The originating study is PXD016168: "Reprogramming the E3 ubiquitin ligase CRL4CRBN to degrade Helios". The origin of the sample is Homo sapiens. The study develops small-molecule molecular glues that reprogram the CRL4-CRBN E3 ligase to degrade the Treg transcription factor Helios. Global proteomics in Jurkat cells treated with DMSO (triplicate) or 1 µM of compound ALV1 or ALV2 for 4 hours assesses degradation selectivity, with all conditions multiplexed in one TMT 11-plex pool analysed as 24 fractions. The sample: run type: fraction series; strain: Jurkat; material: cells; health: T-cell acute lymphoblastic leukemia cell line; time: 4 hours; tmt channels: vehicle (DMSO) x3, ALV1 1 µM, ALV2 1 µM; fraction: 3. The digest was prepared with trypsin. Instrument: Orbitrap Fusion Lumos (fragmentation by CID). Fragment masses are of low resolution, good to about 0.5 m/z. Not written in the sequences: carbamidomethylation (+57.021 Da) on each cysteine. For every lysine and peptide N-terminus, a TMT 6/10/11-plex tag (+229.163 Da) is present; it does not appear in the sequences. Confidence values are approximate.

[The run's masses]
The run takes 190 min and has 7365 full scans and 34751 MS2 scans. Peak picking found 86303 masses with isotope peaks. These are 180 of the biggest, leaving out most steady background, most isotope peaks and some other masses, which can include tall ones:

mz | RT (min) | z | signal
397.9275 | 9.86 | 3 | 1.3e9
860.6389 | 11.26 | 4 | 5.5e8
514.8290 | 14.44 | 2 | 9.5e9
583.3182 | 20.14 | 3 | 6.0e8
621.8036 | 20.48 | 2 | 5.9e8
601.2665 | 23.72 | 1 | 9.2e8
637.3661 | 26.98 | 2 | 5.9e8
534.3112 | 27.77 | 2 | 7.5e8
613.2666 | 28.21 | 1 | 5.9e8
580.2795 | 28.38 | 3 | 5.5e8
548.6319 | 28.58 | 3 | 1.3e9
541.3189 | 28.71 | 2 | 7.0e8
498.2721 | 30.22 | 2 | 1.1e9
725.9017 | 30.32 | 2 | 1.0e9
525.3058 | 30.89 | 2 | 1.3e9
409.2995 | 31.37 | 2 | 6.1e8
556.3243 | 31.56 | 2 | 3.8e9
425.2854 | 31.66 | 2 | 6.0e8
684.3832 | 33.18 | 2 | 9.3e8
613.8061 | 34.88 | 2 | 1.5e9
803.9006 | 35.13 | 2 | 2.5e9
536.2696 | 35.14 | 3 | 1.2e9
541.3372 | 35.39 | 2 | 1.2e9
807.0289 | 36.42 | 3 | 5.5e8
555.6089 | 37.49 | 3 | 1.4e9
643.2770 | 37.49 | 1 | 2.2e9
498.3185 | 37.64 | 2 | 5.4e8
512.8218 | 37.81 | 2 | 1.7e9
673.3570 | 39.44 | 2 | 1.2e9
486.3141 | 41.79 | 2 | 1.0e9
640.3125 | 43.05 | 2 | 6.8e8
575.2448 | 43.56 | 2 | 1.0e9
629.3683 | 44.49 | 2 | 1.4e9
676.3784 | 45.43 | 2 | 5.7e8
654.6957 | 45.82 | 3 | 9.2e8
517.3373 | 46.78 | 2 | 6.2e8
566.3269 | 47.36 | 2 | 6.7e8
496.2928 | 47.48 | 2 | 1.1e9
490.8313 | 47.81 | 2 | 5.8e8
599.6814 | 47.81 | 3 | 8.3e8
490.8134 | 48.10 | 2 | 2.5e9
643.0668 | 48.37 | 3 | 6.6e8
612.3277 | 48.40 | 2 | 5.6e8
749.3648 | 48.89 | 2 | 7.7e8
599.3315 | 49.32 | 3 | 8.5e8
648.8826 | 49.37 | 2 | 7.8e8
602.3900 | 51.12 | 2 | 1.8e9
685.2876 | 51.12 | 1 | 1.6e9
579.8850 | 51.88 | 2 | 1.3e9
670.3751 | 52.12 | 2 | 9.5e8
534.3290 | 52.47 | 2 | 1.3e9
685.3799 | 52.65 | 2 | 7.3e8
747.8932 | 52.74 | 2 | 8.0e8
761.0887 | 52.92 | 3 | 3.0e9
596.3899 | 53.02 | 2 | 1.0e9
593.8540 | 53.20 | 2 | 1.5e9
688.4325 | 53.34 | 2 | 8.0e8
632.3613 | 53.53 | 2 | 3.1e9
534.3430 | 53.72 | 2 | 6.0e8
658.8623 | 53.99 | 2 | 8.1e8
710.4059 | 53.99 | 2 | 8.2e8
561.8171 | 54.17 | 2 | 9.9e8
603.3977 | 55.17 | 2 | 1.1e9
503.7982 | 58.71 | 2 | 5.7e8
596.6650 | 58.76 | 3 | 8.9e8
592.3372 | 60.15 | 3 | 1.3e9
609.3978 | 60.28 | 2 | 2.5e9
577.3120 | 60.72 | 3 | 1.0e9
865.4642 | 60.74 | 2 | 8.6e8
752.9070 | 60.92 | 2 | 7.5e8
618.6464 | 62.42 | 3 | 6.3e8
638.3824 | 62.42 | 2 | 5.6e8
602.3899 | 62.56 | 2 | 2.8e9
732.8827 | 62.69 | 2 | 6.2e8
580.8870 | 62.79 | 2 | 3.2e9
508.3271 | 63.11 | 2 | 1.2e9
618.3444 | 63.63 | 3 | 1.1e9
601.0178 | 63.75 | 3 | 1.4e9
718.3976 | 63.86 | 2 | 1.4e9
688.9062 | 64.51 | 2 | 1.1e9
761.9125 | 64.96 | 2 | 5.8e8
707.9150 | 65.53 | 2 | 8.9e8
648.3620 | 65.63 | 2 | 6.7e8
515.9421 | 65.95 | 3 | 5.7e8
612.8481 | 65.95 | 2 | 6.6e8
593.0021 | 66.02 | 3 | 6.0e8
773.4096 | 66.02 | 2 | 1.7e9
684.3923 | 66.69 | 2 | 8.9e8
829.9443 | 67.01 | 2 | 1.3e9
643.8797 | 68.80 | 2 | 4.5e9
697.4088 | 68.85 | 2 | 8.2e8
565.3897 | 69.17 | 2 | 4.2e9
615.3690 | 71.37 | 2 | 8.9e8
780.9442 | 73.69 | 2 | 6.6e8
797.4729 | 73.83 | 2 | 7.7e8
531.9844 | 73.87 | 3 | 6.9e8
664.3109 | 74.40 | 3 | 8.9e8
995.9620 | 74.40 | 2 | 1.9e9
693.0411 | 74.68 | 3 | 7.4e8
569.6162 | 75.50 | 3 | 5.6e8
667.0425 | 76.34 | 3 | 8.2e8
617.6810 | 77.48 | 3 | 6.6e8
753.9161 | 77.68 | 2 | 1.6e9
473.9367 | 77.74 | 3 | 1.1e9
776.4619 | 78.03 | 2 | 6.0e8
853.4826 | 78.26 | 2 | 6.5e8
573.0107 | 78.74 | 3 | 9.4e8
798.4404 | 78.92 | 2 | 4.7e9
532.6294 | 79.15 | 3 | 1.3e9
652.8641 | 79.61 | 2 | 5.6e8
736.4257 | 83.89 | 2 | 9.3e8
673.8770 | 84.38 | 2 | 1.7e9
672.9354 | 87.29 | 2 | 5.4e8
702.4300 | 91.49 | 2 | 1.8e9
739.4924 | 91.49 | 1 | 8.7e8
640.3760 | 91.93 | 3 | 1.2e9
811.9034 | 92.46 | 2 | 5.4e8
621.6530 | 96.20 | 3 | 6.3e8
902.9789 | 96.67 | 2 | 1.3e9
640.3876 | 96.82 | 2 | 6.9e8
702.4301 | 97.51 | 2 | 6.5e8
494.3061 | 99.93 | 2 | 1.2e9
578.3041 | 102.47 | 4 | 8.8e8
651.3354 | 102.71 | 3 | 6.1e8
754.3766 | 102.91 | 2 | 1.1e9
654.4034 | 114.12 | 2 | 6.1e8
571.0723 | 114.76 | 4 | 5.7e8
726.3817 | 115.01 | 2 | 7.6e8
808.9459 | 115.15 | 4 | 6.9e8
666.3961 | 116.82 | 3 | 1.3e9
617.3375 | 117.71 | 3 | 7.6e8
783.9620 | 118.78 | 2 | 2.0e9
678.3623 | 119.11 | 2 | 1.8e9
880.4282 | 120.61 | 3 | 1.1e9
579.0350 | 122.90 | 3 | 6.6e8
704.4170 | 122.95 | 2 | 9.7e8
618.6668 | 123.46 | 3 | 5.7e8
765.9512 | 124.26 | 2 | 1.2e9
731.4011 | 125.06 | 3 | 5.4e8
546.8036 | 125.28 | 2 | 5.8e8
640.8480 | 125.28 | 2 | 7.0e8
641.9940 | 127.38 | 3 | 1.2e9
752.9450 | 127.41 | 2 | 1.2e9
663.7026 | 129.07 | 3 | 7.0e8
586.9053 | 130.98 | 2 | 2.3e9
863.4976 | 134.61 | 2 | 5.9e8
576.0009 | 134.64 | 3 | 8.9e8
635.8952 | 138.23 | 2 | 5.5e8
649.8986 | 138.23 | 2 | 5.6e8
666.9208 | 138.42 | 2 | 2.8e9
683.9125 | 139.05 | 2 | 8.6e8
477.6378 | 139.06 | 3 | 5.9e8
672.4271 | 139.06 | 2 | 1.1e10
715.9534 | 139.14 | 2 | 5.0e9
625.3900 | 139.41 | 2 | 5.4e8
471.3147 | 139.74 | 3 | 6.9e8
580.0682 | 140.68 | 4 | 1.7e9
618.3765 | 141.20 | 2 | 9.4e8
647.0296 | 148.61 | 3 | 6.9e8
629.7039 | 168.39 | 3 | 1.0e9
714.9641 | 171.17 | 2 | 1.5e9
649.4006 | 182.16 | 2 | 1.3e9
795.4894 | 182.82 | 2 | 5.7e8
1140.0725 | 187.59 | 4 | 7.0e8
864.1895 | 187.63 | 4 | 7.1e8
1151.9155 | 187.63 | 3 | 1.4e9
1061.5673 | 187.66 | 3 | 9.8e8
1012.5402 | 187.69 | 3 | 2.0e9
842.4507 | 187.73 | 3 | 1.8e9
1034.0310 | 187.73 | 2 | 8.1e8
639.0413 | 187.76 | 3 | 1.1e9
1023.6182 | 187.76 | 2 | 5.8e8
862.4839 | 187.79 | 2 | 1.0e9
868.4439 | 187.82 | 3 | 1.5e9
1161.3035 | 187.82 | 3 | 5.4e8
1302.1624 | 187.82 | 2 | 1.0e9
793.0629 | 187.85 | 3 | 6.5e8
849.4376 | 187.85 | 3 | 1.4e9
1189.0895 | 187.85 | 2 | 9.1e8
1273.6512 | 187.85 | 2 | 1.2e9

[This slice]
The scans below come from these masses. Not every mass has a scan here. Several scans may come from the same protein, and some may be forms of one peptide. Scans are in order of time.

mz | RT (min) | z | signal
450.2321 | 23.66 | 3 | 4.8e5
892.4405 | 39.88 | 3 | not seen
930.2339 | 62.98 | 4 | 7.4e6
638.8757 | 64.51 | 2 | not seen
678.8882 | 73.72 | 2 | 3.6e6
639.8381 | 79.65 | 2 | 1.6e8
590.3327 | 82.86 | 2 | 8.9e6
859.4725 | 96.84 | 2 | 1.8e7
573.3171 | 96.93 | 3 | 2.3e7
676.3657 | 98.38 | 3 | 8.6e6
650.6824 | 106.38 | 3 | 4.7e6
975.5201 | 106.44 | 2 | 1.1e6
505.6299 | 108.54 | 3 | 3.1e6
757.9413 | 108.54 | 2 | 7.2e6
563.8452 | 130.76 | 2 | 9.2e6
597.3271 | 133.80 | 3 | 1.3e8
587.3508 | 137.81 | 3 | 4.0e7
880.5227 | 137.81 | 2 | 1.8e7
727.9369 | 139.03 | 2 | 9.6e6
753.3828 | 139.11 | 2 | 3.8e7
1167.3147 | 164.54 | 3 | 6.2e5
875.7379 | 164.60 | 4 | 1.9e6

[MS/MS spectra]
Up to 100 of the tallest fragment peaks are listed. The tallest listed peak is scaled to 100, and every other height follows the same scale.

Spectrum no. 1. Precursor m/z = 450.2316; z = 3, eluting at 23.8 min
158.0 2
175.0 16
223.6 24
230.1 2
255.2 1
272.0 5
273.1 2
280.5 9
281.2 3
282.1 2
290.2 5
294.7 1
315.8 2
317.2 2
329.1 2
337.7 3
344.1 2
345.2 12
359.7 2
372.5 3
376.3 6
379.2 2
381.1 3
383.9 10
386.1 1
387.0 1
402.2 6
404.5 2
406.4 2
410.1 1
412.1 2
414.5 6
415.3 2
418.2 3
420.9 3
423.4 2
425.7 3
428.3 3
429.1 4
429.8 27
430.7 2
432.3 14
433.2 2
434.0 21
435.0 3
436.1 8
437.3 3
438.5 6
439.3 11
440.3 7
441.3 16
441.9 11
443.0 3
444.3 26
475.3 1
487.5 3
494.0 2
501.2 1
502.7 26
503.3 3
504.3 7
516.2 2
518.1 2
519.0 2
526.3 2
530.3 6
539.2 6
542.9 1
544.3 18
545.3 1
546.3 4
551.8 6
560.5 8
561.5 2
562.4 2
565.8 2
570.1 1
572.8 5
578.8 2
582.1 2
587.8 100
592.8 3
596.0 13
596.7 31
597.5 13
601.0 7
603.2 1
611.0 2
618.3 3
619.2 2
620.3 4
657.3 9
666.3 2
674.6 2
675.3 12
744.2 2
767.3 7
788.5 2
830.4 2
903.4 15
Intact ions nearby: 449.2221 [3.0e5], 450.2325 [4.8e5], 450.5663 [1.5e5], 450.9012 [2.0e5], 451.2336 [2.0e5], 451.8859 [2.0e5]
Suggested sequence: DGWSLDRDR
Probability correct: 99%
Next best: n/a
Protein: RNA-binding protein 15 (RBM15, Q96T37)
Peak labels: 175.0: y1, 223.6: y3^2+, 281.2: y4^2+, 337.7: y5^2+, 345.2: b1, 381.1: y6^2+, 402.2: b2, 429.1: y3-NH3, 444.3: prec-H2O^3+, 502.7: y8^2+, 530.3: b7^2+, 587.8: b8^2+, 657.3: y5-NH3 or b4-H2O, 675.3: b4, 903.4: b6

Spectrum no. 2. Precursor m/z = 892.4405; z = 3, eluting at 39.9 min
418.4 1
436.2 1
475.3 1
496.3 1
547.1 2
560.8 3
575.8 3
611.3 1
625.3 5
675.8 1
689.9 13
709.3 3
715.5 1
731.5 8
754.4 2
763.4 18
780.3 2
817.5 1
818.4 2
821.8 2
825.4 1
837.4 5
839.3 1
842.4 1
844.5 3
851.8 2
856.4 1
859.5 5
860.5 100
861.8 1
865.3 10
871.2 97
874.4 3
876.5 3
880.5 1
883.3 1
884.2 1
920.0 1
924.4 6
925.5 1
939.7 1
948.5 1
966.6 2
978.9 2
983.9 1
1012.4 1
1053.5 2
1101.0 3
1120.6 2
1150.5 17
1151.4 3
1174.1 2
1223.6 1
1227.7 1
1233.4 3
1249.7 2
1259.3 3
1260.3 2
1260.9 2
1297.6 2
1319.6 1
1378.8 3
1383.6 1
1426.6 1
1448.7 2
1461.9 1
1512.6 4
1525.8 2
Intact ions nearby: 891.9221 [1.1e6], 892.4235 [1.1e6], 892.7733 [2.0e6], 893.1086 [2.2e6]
Suggested sequence: KIYQEEEM[Oxidation]PESGAGSEFNR
Probability correct: 99%
Next best: n/a
Protein: General transcription factor IIF subunit 1 (GTF2F1, P35269)
Peak labels: 560.8: b5^2+, 575.8: y11^2+, 625.3: b6^2+, 689.9: b7^2+, 709.3: y6, 763.4: y7-NH3 or b8^2+, 837.4: y8, 876.5: b10^2+, 924.4: y9, 925.5: y9 iso1, 1150.5: y11, 1151.4: y11 iso1, 1297.6: y12, 1378.8: b7

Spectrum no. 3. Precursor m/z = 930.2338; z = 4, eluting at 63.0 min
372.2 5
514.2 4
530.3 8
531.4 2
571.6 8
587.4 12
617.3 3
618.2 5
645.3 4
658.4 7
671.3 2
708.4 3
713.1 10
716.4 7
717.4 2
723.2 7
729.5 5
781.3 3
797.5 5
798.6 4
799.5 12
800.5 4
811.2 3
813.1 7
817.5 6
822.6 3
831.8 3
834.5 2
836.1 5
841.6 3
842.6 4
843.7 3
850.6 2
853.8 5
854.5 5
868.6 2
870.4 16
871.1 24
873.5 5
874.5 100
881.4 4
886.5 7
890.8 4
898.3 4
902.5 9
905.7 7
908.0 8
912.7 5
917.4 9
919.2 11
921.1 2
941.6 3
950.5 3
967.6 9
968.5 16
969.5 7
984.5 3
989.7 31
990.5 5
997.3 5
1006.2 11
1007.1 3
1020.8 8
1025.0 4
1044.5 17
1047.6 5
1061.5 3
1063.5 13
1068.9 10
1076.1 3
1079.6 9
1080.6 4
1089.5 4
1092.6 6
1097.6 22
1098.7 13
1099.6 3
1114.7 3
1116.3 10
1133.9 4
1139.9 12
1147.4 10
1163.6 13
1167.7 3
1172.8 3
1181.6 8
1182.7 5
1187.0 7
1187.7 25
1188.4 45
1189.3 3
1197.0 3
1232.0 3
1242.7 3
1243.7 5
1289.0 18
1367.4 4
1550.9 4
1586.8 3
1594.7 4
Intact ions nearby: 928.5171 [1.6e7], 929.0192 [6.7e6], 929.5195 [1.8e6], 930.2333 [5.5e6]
Suggested sequence: not identified

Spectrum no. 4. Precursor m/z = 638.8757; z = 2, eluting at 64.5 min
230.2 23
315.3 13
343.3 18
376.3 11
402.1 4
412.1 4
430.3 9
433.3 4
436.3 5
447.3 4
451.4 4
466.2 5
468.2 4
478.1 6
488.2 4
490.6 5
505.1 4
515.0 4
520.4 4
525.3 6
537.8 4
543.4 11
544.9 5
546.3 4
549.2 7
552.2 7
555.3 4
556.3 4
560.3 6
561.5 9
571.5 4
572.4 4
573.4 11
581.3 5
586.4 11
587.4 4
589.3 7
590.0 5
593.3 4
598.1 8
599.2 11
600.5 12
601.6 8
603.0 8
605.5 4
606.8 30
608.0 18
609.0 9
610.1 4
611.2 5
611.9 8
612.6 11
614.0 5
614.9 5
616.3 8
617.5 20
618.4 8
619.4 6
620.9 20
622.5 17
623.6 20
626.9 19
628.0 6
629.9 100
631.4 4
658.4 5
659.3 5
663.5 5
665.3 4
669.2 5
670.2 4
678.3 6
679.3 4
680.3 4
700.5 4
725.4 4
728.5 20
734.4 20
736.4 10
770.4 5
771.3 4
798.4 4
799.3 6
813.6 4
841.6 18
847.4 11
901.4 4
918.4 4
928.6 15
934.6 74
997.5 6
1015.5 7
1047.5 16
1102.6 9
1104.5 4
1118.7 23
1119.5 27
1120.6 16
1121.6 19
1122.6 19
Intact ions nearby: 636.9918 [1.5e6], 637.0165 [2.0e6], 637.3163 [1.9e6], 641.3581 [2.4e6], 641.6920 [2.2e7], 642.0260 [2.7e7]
Suggested sequence: ISLGQLSSSR
Probability correct: 99%
Next best: n/a
Protein: Mitochondrial fission regulator 2 (MTFR2, Q6P444)
Peak labels: 315.3: a1, 343.3: b1, 430.3: b2, 436.3: y4, 525.3: b3-H2O, 543.4: b3, 600.5: b4, 629.9: prec-H2O^2+, 700.5: a5, 728.5: b5, 734.4: y7, 813.6: a6, 841.6: b6, 847.4: y8, 928.6: b7, 934.6: y9, 997.5: b8-H2O, 1015.5: b8, 1102.6: b9

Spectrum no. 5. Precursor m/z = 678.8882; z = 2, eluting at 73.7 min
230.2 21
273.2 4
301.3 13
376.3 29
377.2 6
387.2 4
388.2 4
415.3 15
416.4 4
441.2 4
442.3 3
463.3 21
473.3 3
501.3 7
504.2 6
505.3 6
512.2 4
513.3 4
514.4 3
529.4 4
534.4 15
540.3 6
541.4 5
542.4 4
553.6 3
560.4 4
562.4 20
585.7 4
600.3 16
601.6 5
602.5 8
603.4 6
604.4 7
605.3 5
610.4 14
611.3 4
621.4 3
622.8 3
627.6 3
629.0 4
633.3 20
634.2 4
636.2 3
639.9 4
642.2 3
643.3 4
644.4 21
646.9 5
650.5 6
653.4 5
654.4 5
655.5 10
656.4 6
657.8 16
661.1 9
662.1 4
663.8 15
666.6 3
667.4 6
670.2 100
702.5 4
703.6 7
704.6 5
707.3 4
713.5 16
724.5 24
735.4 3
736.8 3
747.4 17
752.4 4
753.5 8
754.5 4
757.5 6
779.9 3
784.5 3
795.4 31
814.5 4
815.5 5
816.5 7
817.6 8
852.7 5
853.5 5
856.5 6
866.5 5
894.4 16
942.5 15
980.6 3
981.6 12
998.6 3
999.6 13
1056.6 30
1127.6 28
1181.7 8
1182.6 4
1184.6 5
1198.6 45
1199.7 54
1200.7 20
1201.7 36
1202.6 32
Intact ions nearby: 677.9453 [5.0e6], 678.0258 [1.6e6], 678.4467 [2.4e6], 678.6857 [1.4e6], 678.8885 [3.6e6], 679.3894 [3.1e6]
Suggested sequence: ANFANFSK
Probability correct: 99%
Next best: n/a
Protein: Clathrin interactor 1 (CLINT1, Q14677)
Peak labels: 273.2: a1, 301.3: b1, 376.3: y1, 377.2: y1 iso1, 387.2: a2, 415.3: b2, 416.4: b2 iso1, 463.3: y2, 534.4: a3, 562.4: b3, 610.4: y3, 611.3: y3 iso1, 633.3: b4, 634.2: b4 iso1, 670.2: prec-H2O^2+, 707.3: y4-NH3, 724.5: y4, 747.4: b5, 795.4: y5, 894.4: b6, 942.5: y6, 981.6: b7, 1056.6: y7

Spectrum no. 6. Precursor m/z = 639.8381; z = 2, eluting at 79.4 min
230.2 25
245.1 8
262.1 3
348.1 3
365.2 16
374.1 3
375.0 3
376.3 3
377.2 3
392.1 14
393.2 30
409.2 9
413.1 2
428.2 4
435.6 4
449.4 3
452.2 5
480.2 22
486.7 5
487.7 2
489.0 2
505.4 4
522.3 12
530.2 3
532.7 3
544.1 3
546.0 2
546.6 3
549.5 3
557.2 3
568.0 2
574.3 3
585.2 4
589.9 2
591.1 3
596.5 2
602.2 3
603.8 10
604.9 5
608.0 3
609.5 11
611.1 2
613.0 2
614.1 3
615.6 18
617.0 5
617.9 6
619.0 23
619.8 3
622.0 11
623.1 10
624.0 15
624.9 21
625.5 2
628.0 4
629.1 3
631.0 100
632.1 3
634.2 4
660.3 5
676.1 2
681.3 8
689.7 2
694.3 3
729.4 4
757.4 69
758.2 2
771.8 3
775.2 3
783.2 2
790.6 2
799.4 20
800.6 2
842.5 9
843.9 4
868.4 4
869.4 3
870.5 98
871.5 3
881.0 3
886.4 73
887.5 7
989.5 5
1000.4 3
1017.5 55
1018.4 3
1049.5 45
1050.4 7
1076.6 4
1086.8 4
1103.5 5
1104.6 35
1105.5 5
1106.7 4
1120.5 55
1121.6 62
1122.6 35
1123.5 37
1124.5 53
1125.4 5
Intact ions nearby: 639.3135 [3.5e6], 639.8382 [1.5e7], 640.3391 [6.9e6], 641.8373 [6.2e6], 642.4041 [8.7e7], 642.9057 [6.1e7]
Suggested sequence: YSYNLFSR
Probability correct: 99%
Next best: n/a
Protein: T-cell-specific surface glycoprotein CD28 (CD28, P10747)
Peak labels: 245.1: y2-NH3, 262.1: y2, 365.2: a1, 392.1: y3-NH3, 393.2: b1, 409.2: y3, 452.2: a2, 480.2: b2, 522.3: y4, 631.0: prec-H2O^2+, 729.4: a4, 757.4: b4, 758.2: b4 iso1, 799.4: y6, 842.5: a5, 870.5: b5, 871.5: b5 iso1, 886.4: y7, 887.5: y7 iso1, 989.5: a6, 1017.5: b6, 1018.4: b6 iso1, 1076.6: a7, 1104.6: b7, 1105.5: b7 iso1

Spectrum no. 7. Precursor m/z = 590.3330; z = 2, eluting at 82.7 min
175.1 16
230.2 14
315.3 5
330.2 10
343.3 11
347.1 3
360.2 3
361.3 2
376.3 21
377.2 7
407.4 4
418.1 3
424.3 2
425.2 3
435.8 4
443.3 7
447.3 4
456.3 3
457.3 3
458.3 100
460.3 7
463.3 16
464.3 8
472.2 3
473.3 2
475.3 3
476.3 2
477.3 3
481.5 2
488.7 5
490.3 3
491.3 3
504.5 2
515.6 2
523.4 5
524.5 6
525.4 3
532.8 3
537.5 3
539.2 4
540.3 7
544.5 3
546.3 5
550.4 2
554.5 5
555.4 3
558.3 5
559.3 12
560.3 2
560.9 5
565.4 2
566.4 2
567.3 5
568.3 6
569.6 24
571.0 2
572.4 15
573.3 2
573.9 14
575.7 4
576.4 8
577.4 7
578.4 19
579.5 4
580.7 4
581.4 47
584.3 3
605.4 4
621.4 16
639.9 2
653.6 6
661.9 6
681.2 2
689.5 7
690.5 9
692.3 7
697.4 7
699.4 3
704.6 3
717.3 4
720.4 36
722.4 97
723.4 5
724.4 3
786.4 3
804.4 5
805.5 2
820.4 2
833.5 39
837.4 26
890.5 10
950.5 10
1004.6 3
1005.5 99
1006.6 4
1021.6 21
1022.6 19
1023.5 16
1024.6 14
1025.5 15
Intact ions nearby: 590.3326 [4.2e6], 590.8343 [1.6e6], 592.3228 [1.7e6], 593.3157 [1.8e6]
Suggested sequence: LDYVLGDR
Probability correct: 99%
Next best: n/a
Protein: DNA-(apurinic or apyrimidinic site) endonuclease 2 (APEX2, Q9UBZ4)
Peak labels: 175.1: y1, 315.3: a1, 330.2: y3-NH3, 343.3: b1, 347.1: y3, 443.3: y4-NH3, 458.3: b2, 460.3: y4, 559.3: y5, 560.3: y5 iso1, 581.4: prec-H2O^2+, 621.4: b3, 720.4: b4, 722.4: y6, 723.4: y6 iso1, 820.4: y7-NH3, 833.5: b5, 837.4: y7, 890.5: b6, 1005.5: b7, 1006.6: b7 iso1

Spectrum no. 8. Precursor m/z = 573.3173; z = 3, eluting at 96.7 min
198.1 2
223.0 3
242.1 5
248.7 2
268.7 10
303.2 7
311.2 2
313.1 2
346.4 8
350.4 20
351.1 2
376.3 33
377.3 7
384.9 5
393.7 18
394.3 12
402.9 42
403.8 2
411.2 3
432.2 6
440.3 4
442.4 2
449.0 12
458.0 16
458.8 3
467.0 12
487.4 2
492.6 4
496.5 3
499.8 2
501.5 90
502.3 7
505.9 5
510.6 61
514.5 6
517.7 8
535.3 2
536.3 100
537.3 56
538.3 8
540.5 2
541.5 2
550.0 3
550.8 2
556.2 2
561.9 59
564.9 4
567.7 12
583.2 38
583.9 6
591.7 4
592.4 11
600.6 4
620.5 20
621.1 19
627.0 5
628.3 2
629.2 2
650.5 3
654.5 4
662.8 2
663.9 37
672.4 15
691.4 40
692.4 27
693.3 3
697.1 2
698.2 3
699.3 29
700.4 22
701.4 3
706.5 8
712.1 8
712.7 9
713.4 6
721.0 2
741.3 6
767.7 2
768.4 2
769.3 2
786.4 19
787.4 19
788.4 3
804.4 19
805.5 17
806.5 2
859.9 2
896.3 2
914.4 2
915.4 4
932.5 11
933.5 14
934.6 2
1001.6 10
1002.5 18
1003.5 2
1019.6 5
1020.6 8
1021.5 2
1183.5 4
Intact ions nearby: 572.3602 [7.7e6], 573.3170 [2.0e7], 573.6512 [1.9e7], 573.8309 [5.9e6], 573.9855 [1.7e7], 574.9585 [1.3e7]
Suggested sequence: NYLALQSYCK
Probability correct: 99%
Next best: n/a
Protein: PHD finger protein 14 (PHF14, O94880)
Peak labels: 268.7: y2^2+, 350.4: y3^2+, 376.3: y1, 377.3: y1 iso1, 393.7: y4^2+ or b5-H2O^2+, 402.9: b5^2+, 458.0: y5^2+ or b6-H2O^2+, 467.0: b6^2+, 501.5: b7-H2O^2+, 510.6: b7^2+, 514.5: y6^2+, 536.3: y2, 550.0: y7^2+, 567.7: prec-H2O^3+, 583.2: b8-H2O^2+, 592.4: a3, 691.4: b4, 699.3: y3, 768.4: y4-H2O, 786.4: y4, 804.4: b5, 914.4: y5, 932.5: b6, 1001.6: b7-H2O, 1002.5: b7-NH3, 1003.5: b7-NH3 iso1, 1019.6: b7

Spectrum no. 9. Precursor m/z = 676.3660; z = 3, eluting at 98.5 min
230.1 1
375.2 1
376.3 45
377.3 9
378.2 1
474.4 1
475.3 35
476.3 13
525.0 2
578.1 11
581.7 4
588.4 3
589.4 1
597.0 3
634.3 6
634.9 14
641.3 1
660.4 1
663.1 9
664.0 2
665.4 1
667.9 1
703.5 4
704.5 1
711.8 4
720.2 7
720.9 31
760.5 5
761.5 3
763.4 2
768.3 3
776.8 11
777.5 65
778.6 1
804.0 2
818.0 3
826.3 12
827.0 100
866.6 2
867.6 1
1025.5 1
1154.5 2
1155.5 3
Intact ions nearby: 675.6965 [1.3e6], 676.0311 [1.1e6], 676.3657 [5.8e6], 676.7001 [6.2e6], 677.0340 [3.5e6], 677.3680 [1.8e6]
Suggested sequence: LEDLGDQ[Deamidated]RYAPYK
Probability correct: 35%
Next best: PDFGAESIYGGFLLGVR (15%)
Protein: Inositol 1,4,5-trisphosphate-gated calcium channel ITPR2 (ITPR2, Q14571), if the peptide is right
Peak labels under the best match: 376.3: y1, 377.3: y1 iso1, 578.1: y7^2+, 720.9: y10^2+, 826.3: b12^2+, 1155.5: y7

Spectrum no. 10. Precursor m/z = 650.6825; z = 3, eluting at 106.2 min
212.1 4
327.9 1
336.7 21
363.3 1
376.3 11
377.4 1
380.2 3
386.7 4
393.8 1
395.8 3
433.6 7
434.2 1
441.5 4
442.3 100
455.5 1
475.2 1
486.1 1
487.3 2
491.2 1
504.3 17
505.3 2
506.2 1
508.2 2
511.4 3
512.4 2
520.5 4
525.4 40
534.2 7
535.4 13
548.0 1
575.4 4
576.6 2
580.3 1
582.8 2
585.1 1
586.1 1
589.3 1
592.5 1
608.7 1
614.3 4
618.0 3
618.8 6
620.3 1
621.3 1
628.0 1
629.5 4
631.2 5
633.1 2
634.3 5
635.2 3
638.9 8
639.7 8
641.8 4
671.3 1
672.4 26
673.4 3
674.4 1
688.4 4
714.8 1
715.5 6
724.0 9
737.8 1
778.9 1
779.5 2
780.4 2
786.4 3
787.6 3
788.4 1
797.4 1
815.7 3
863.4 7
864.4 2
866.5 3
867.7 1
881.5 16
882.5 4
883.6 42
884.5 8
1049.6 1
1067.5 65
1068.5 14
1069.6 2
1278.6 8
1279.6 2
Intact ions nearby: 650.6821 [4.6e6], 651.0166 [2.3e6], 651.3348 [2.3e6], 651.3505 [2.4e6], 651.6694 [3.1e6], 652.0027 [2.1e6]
Suggested sequence: IYNCTWPNPAQK
Probability correct: 99%
Next best: n/a
Protein: Inositol 1,4,5-trisphosphate-gated calcium channel ITPR2 (ITPR2, Q14571)
Peak labels: 336.7: y4^2+, 376.3: y1, 377.4: y1 iso1, 442.3: y6^2+, 504.3: y2, 505.3: y2 iso1, 525.4: b6-H2O^2+, 534.2: b6^2+, 535.4: y7^2+, 575.4: y3, 576.6: y3 iso1, 672.4: y4, 673.4: y4 iso1, 688.4: b9^2+, 724.0: b10^2+, 780.4: b4, 786.4: y5, 863.4: b5-H2O, 864.4: b5-H2O iso1, 866.5: y6-NH3, 867.7: y6-NH3 iso1, 881.5: b5, 882.5: b5 iso1, 883.6: y6, 884.5: y6 iso1, 1067.5: b6, 1068.5: b6 iso1, 1278.6: b8, 1279.6: b8 iso1

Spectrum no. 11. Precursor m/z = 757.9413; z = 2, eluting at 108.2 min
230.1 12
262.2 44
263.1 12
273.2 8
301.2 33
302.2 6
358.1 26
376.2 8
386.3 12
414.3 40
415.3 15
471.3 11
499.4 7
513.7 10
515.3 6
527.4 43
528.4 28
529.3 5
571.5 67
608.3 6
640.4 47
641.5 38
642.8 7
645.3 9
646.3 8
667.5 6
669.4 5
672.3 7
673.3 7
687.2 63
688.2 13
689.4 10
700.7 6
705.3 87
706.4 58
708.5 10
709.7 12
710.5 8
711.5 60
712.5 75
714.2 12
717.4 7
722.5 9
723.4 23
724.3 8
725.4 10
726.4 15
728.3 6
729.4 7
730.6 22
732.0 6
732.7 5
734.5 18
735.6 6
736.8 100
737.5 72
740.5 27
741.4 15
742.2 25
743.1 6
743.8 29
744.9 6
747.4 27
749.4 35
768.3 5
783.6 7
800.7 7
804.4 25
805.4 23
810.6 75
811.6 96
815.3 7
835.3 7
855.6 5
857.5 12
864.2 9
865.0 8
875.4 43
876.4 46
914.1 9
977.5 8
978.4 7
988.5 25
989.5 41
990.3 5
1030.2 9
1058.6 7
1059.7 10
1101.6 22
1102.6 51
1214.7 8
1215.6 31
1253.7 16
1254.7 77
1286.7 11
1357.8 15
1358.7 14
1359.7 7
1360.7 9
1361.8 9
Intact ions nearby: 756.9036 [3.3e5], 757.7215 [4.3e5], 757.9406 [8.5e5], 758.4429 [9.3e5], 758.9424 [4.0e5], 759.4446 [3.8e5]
Suggested sequence: AILLAVPGSSDSR
Probability correct: 99%
Next best: n/a
Protein: RNA-binding protein 15 (RBM15, Q96T37)
Peak labels: 262.2: y2, 273.2: a1, 301.2: b1, 386.3: a2, 414.3: b2, 415.3: b2 iso1, 499.4: a3, 527.4: b3, 608.3: y6, 640.4: b4, 705.3: y7, 711.5: b5, 749.4: prec-H2O^2+, 804.4: y8, 810.6: b6, 875.4: y9, 988.5: y10, 1101.6: y11, 1214.7: y12, 1253.7: b11

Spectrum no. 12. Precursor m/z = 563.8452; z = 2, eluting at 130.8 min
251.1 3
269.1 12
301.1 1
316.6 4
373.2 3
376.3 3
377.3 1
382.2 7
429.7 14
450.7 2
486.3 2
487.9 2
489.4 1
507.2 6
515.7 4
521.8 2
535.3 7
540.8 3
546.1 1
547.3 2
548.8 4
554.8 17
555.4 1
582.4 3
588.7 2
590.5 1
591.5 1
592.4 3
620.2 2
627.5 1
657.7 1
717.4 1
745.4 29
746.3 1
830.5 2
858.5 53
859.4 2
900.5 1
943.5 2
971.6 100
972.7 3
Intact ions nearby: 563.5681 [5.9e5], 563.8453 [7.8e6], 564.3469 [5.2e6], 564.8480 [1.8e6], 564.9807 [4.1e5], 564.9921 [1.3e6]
Suggested sequence: ASFPILLH
Probability correct: 99%
Next best: n/a
Protein: Inositol 1,4,5-trisphosphate-gated calcium channel ITPR2 (ITPR2, Q14571)
Peak labels: 251.1: y2-H2O, 269.1: y2, 382.2: y3, 507.2: a3, 535.3: b3, 554.8: prec-H2O^2+, 592.4: y5, 745.4: b5, 746.3: b5 iso1, 858.5: b6, 859.4: b6 iso1, 971.6: b7, 972.7: b7 iso1

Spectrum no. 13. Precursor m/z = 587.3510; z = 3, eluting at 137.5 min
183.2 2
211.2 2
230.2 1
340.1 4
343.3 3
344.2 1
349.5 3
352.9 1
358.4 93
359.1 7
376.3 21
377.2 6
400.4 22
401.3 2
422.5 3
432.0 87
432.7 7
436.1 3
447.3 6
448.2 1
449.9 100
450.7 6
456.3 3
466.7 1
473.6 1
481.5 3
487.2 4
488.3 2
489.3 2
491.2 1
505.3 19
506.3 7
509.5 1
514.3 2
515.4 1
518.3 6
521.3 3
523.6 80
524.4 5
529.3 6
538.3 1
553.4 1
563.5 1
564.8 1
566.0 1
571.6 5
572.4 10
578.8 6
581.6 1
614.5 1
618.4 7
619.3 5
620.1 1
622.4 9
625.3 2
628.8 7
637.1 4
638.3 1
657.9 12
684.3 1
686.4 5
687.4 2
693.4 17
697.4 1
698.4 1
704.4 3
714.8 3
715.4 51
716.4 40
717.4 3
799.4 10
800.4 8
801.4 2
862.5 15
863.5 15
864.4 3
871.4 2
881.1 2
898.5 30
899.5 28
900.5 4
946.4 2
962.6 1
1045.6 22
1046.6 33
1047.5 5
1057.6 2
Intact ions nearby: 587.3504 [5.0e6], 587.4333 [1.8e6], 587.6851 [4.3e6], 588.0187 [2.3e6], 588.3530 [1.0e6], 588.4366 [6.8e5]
Suggested sequence: QAEQLVFPLEK
Probability correct: 99%
Next best: n/a
Protein: U3 small nucleolar RNA-associated protein 14 homolog A (UTP14A, Q9BVJ6)
Peak labels: 376.3: y1, 377.2: y1 iso1, 400.4: b5^2+, 432.0: y5^2+, 449.9: b6^2+, 487.2: y2-H2O, 505.3: y2, 506.3: y2 iso1, 523.6: b7^2+, 618.4: y3, 686.4: b4, 687.4: b4 iso1, 715.4: y4, 799.4: b5, 862.5: y5, 898.5: b6, 1045.6: b7, 1057.6: y7-NH3

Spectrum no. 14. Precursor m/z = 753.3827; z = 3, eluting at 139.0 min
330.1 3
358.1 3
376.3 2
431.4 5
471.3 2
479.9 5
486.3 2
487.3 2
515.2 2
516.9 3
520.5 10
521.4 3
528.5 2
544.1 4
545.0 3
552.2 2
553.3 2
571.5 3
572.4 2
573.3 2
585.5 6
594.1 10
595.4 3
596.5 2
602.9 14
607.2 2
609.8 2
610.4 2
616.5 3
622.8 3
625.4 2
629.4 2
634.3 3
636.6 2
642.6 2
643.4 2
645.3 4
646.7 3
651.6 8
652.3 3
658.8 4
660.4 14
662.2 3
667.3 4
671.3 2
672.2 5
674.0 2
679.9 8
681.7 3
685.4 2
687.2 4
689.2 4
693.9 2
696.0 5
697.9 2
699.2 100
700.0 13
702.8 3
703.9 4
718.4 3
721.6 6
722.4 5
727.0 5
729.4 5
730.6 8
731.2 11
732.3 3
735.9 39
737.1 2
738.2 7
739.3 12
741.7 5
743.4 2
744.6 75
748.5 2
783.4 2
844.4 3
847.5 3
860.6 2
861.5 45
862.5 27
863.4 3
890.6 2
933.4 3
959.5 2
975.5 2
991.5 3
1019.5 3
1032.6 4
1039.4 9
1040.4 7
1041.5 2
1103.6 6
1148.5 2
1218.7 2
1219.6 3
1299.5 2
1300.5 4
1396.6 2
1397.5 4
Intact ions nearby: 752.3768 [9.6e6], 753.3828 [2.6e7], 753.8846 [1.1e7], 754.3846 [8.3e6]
Suggested sequence: no reliable match

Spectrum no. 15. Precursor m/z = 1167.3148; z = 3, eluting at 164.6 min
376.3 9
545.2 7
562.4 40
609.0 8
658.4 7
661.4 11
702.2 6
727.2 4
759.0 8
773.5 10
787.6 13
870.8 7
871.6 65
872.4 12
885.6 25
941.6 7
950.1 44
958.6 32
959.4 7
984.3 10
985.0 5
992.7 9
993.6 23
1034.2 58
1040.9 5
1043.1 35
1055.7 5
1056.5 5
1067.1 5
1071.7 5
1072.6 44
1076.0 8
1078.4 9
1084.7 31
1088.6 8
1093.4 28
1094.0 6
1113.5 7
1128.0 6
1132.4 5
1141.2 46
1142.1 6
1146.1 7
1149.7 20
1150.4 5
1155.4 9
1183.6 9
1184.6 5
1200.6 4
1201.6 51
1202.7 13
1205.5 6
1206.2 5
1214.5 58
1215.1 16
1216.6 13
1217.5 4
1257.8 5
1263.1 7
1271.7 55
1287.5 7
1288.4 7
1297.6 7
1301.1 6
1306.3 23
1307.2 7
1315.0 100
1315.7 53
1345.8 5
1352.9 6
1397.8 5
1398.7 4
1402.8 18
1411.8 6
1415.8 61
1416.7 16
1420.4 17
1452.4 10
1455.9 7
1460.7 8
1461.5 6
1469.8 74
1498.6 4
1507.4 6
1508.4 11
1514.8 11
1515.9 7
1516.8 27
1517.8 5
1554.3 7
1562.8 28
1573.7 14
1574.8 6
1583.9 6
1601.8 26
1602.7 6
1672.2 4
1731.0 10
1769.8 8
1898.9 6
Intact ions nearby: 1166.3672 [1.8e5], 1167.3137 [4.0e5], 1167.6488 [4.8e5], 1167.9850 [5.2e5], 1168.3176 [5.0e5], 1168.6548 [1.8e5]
Suggested sequence: KADVSEQVSNGPVESVTLENSPLVWK
Probability correct: 99%
Next best: n/a
Protein: Striatin-4 (STRN4, Q9NRL3)
Peak labels: 376.3: y1, 562.4: y2, 609.0: b7^2+, 661.4: y3, 759.0: b10^2+, 773.5: b3, 787.6: b11^2+, 871.6: y5, 872.4: y5 iso1, 885.6: b13^2+, 950.1: b14^2+, 958.6: y6, 959.4: y6 iso1, 992.7: y16^2+, 993.6: b15^2+, 1034.2: b16-H2O^2+, 1043.1: b16^2+, 1072.6: y7, 1088.6: b6, 1093.4: b17^2+ or y18^2+, 1141.2: b18-H2O^2+, 1183.6: y8-H2O, 1184.6: y8-H2O iso1, 1201.6: y8, 1202.7: y8 iso1, 1214.5: b19^2+, 1216.6: b7, 1217.5: b7 iso1, 1306.3: b21-H2O^2+ or y22-NH3^2+, 1315.0: y22^2+ or b21^2+, 1397.8: y10-H2O, 1402.8: b9, 1415.8: y10, 1416.7: y10 iso1, 1420.4: b23^2+, 1469.8: b24^2+, 1514.8: y11, 1515.9: y11 iso1, 1516.8: b10, 1517.8: b10 iso1, 1562.8: b25^2+, 1573.7: b11, 1574.8: b11 iso1, 1583.9: y12-H2O, 1601.8: y12, 1602.7: y12 iso1, 1731.0: y13, 1769.8: b13, 1898.9: b14

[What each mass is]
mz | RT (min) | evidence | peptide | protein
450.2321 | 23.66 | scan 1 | DGWSLDRDR | RBM15
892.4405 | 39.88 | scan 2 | KIYQEEEM[Oxidation]PESGAGSEFNR | GTF2F1
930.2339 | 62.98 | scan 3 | unassigned | -
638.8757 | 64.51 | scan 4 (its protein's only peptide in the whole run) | ISLGQLSSSR | MTFR2 (rests on one peptide)
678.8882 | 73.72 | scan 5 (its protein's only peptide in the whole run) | ANFANFSK | CLINT1 (rests on one peptide)
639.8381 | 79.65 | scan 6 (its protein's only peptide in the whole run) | YSYNLFSR | CD28 (rests on one peptide)
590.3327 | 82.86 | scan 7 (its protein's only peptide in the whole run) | LDYVLGDR | APEX2 (rests on one peptide)
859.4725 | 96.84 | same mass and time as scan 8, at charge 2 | NYLALQSYCK | PHF14
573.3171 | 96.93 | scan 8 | NYLALQSYCK | PHF14
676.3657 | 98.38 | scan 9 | LEDLGDQ[Deamidated]RYAPYK (only a guess) | ITPR2, if the peptide is right
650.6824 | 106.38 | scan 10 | IYNCTWPNPAQK | ITPR2
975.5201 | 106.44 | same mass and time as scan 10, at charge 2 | IYNCTWPNPAQK | ITPR2
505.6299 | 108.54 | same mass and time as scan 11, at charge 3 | AILLAVPGSSDSR | RBM15
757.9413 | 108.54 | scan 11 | AILLAVPGSSDSR | RBM15
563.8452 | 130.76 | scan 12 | ASFPILLH | ITPR2
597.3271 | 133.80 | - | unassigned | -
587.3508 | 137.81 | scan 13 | QAEQLVFPLEK | UTP14A
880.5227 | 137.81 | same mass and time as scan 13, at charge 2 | QAEQLVFPLEK | UTP14A
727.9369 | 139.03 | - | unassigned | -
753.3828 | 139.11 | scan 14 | unassigned | -
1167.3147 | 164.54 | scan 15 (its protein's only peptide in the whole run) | KADVSEQVSNGPVESVTLENSPLVWK | STRN4 (rests on one peptide)
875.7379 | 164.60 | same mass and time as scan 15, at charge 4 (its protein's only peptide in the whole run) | KADVSEQVSNGPVESVTLENSPLVWK | STRN4 (rests on one peptide)

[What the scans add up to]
- Scans 1 and 11: 2 peptides of RNA-binding protein 15 (RBM15, Q96T37). These scans cover residues 619-627 and 858-870 of its 977 residues.
- Scans 10 and 12: 2 peptides of Inositol 1,4,5-trisphosphate-gated calcium channel ITPR2 (ITPR2, Q14571). These scans cover residues 1350-1357 and 1519-1530 of its 2701 residues. Scan 9 may belong here too.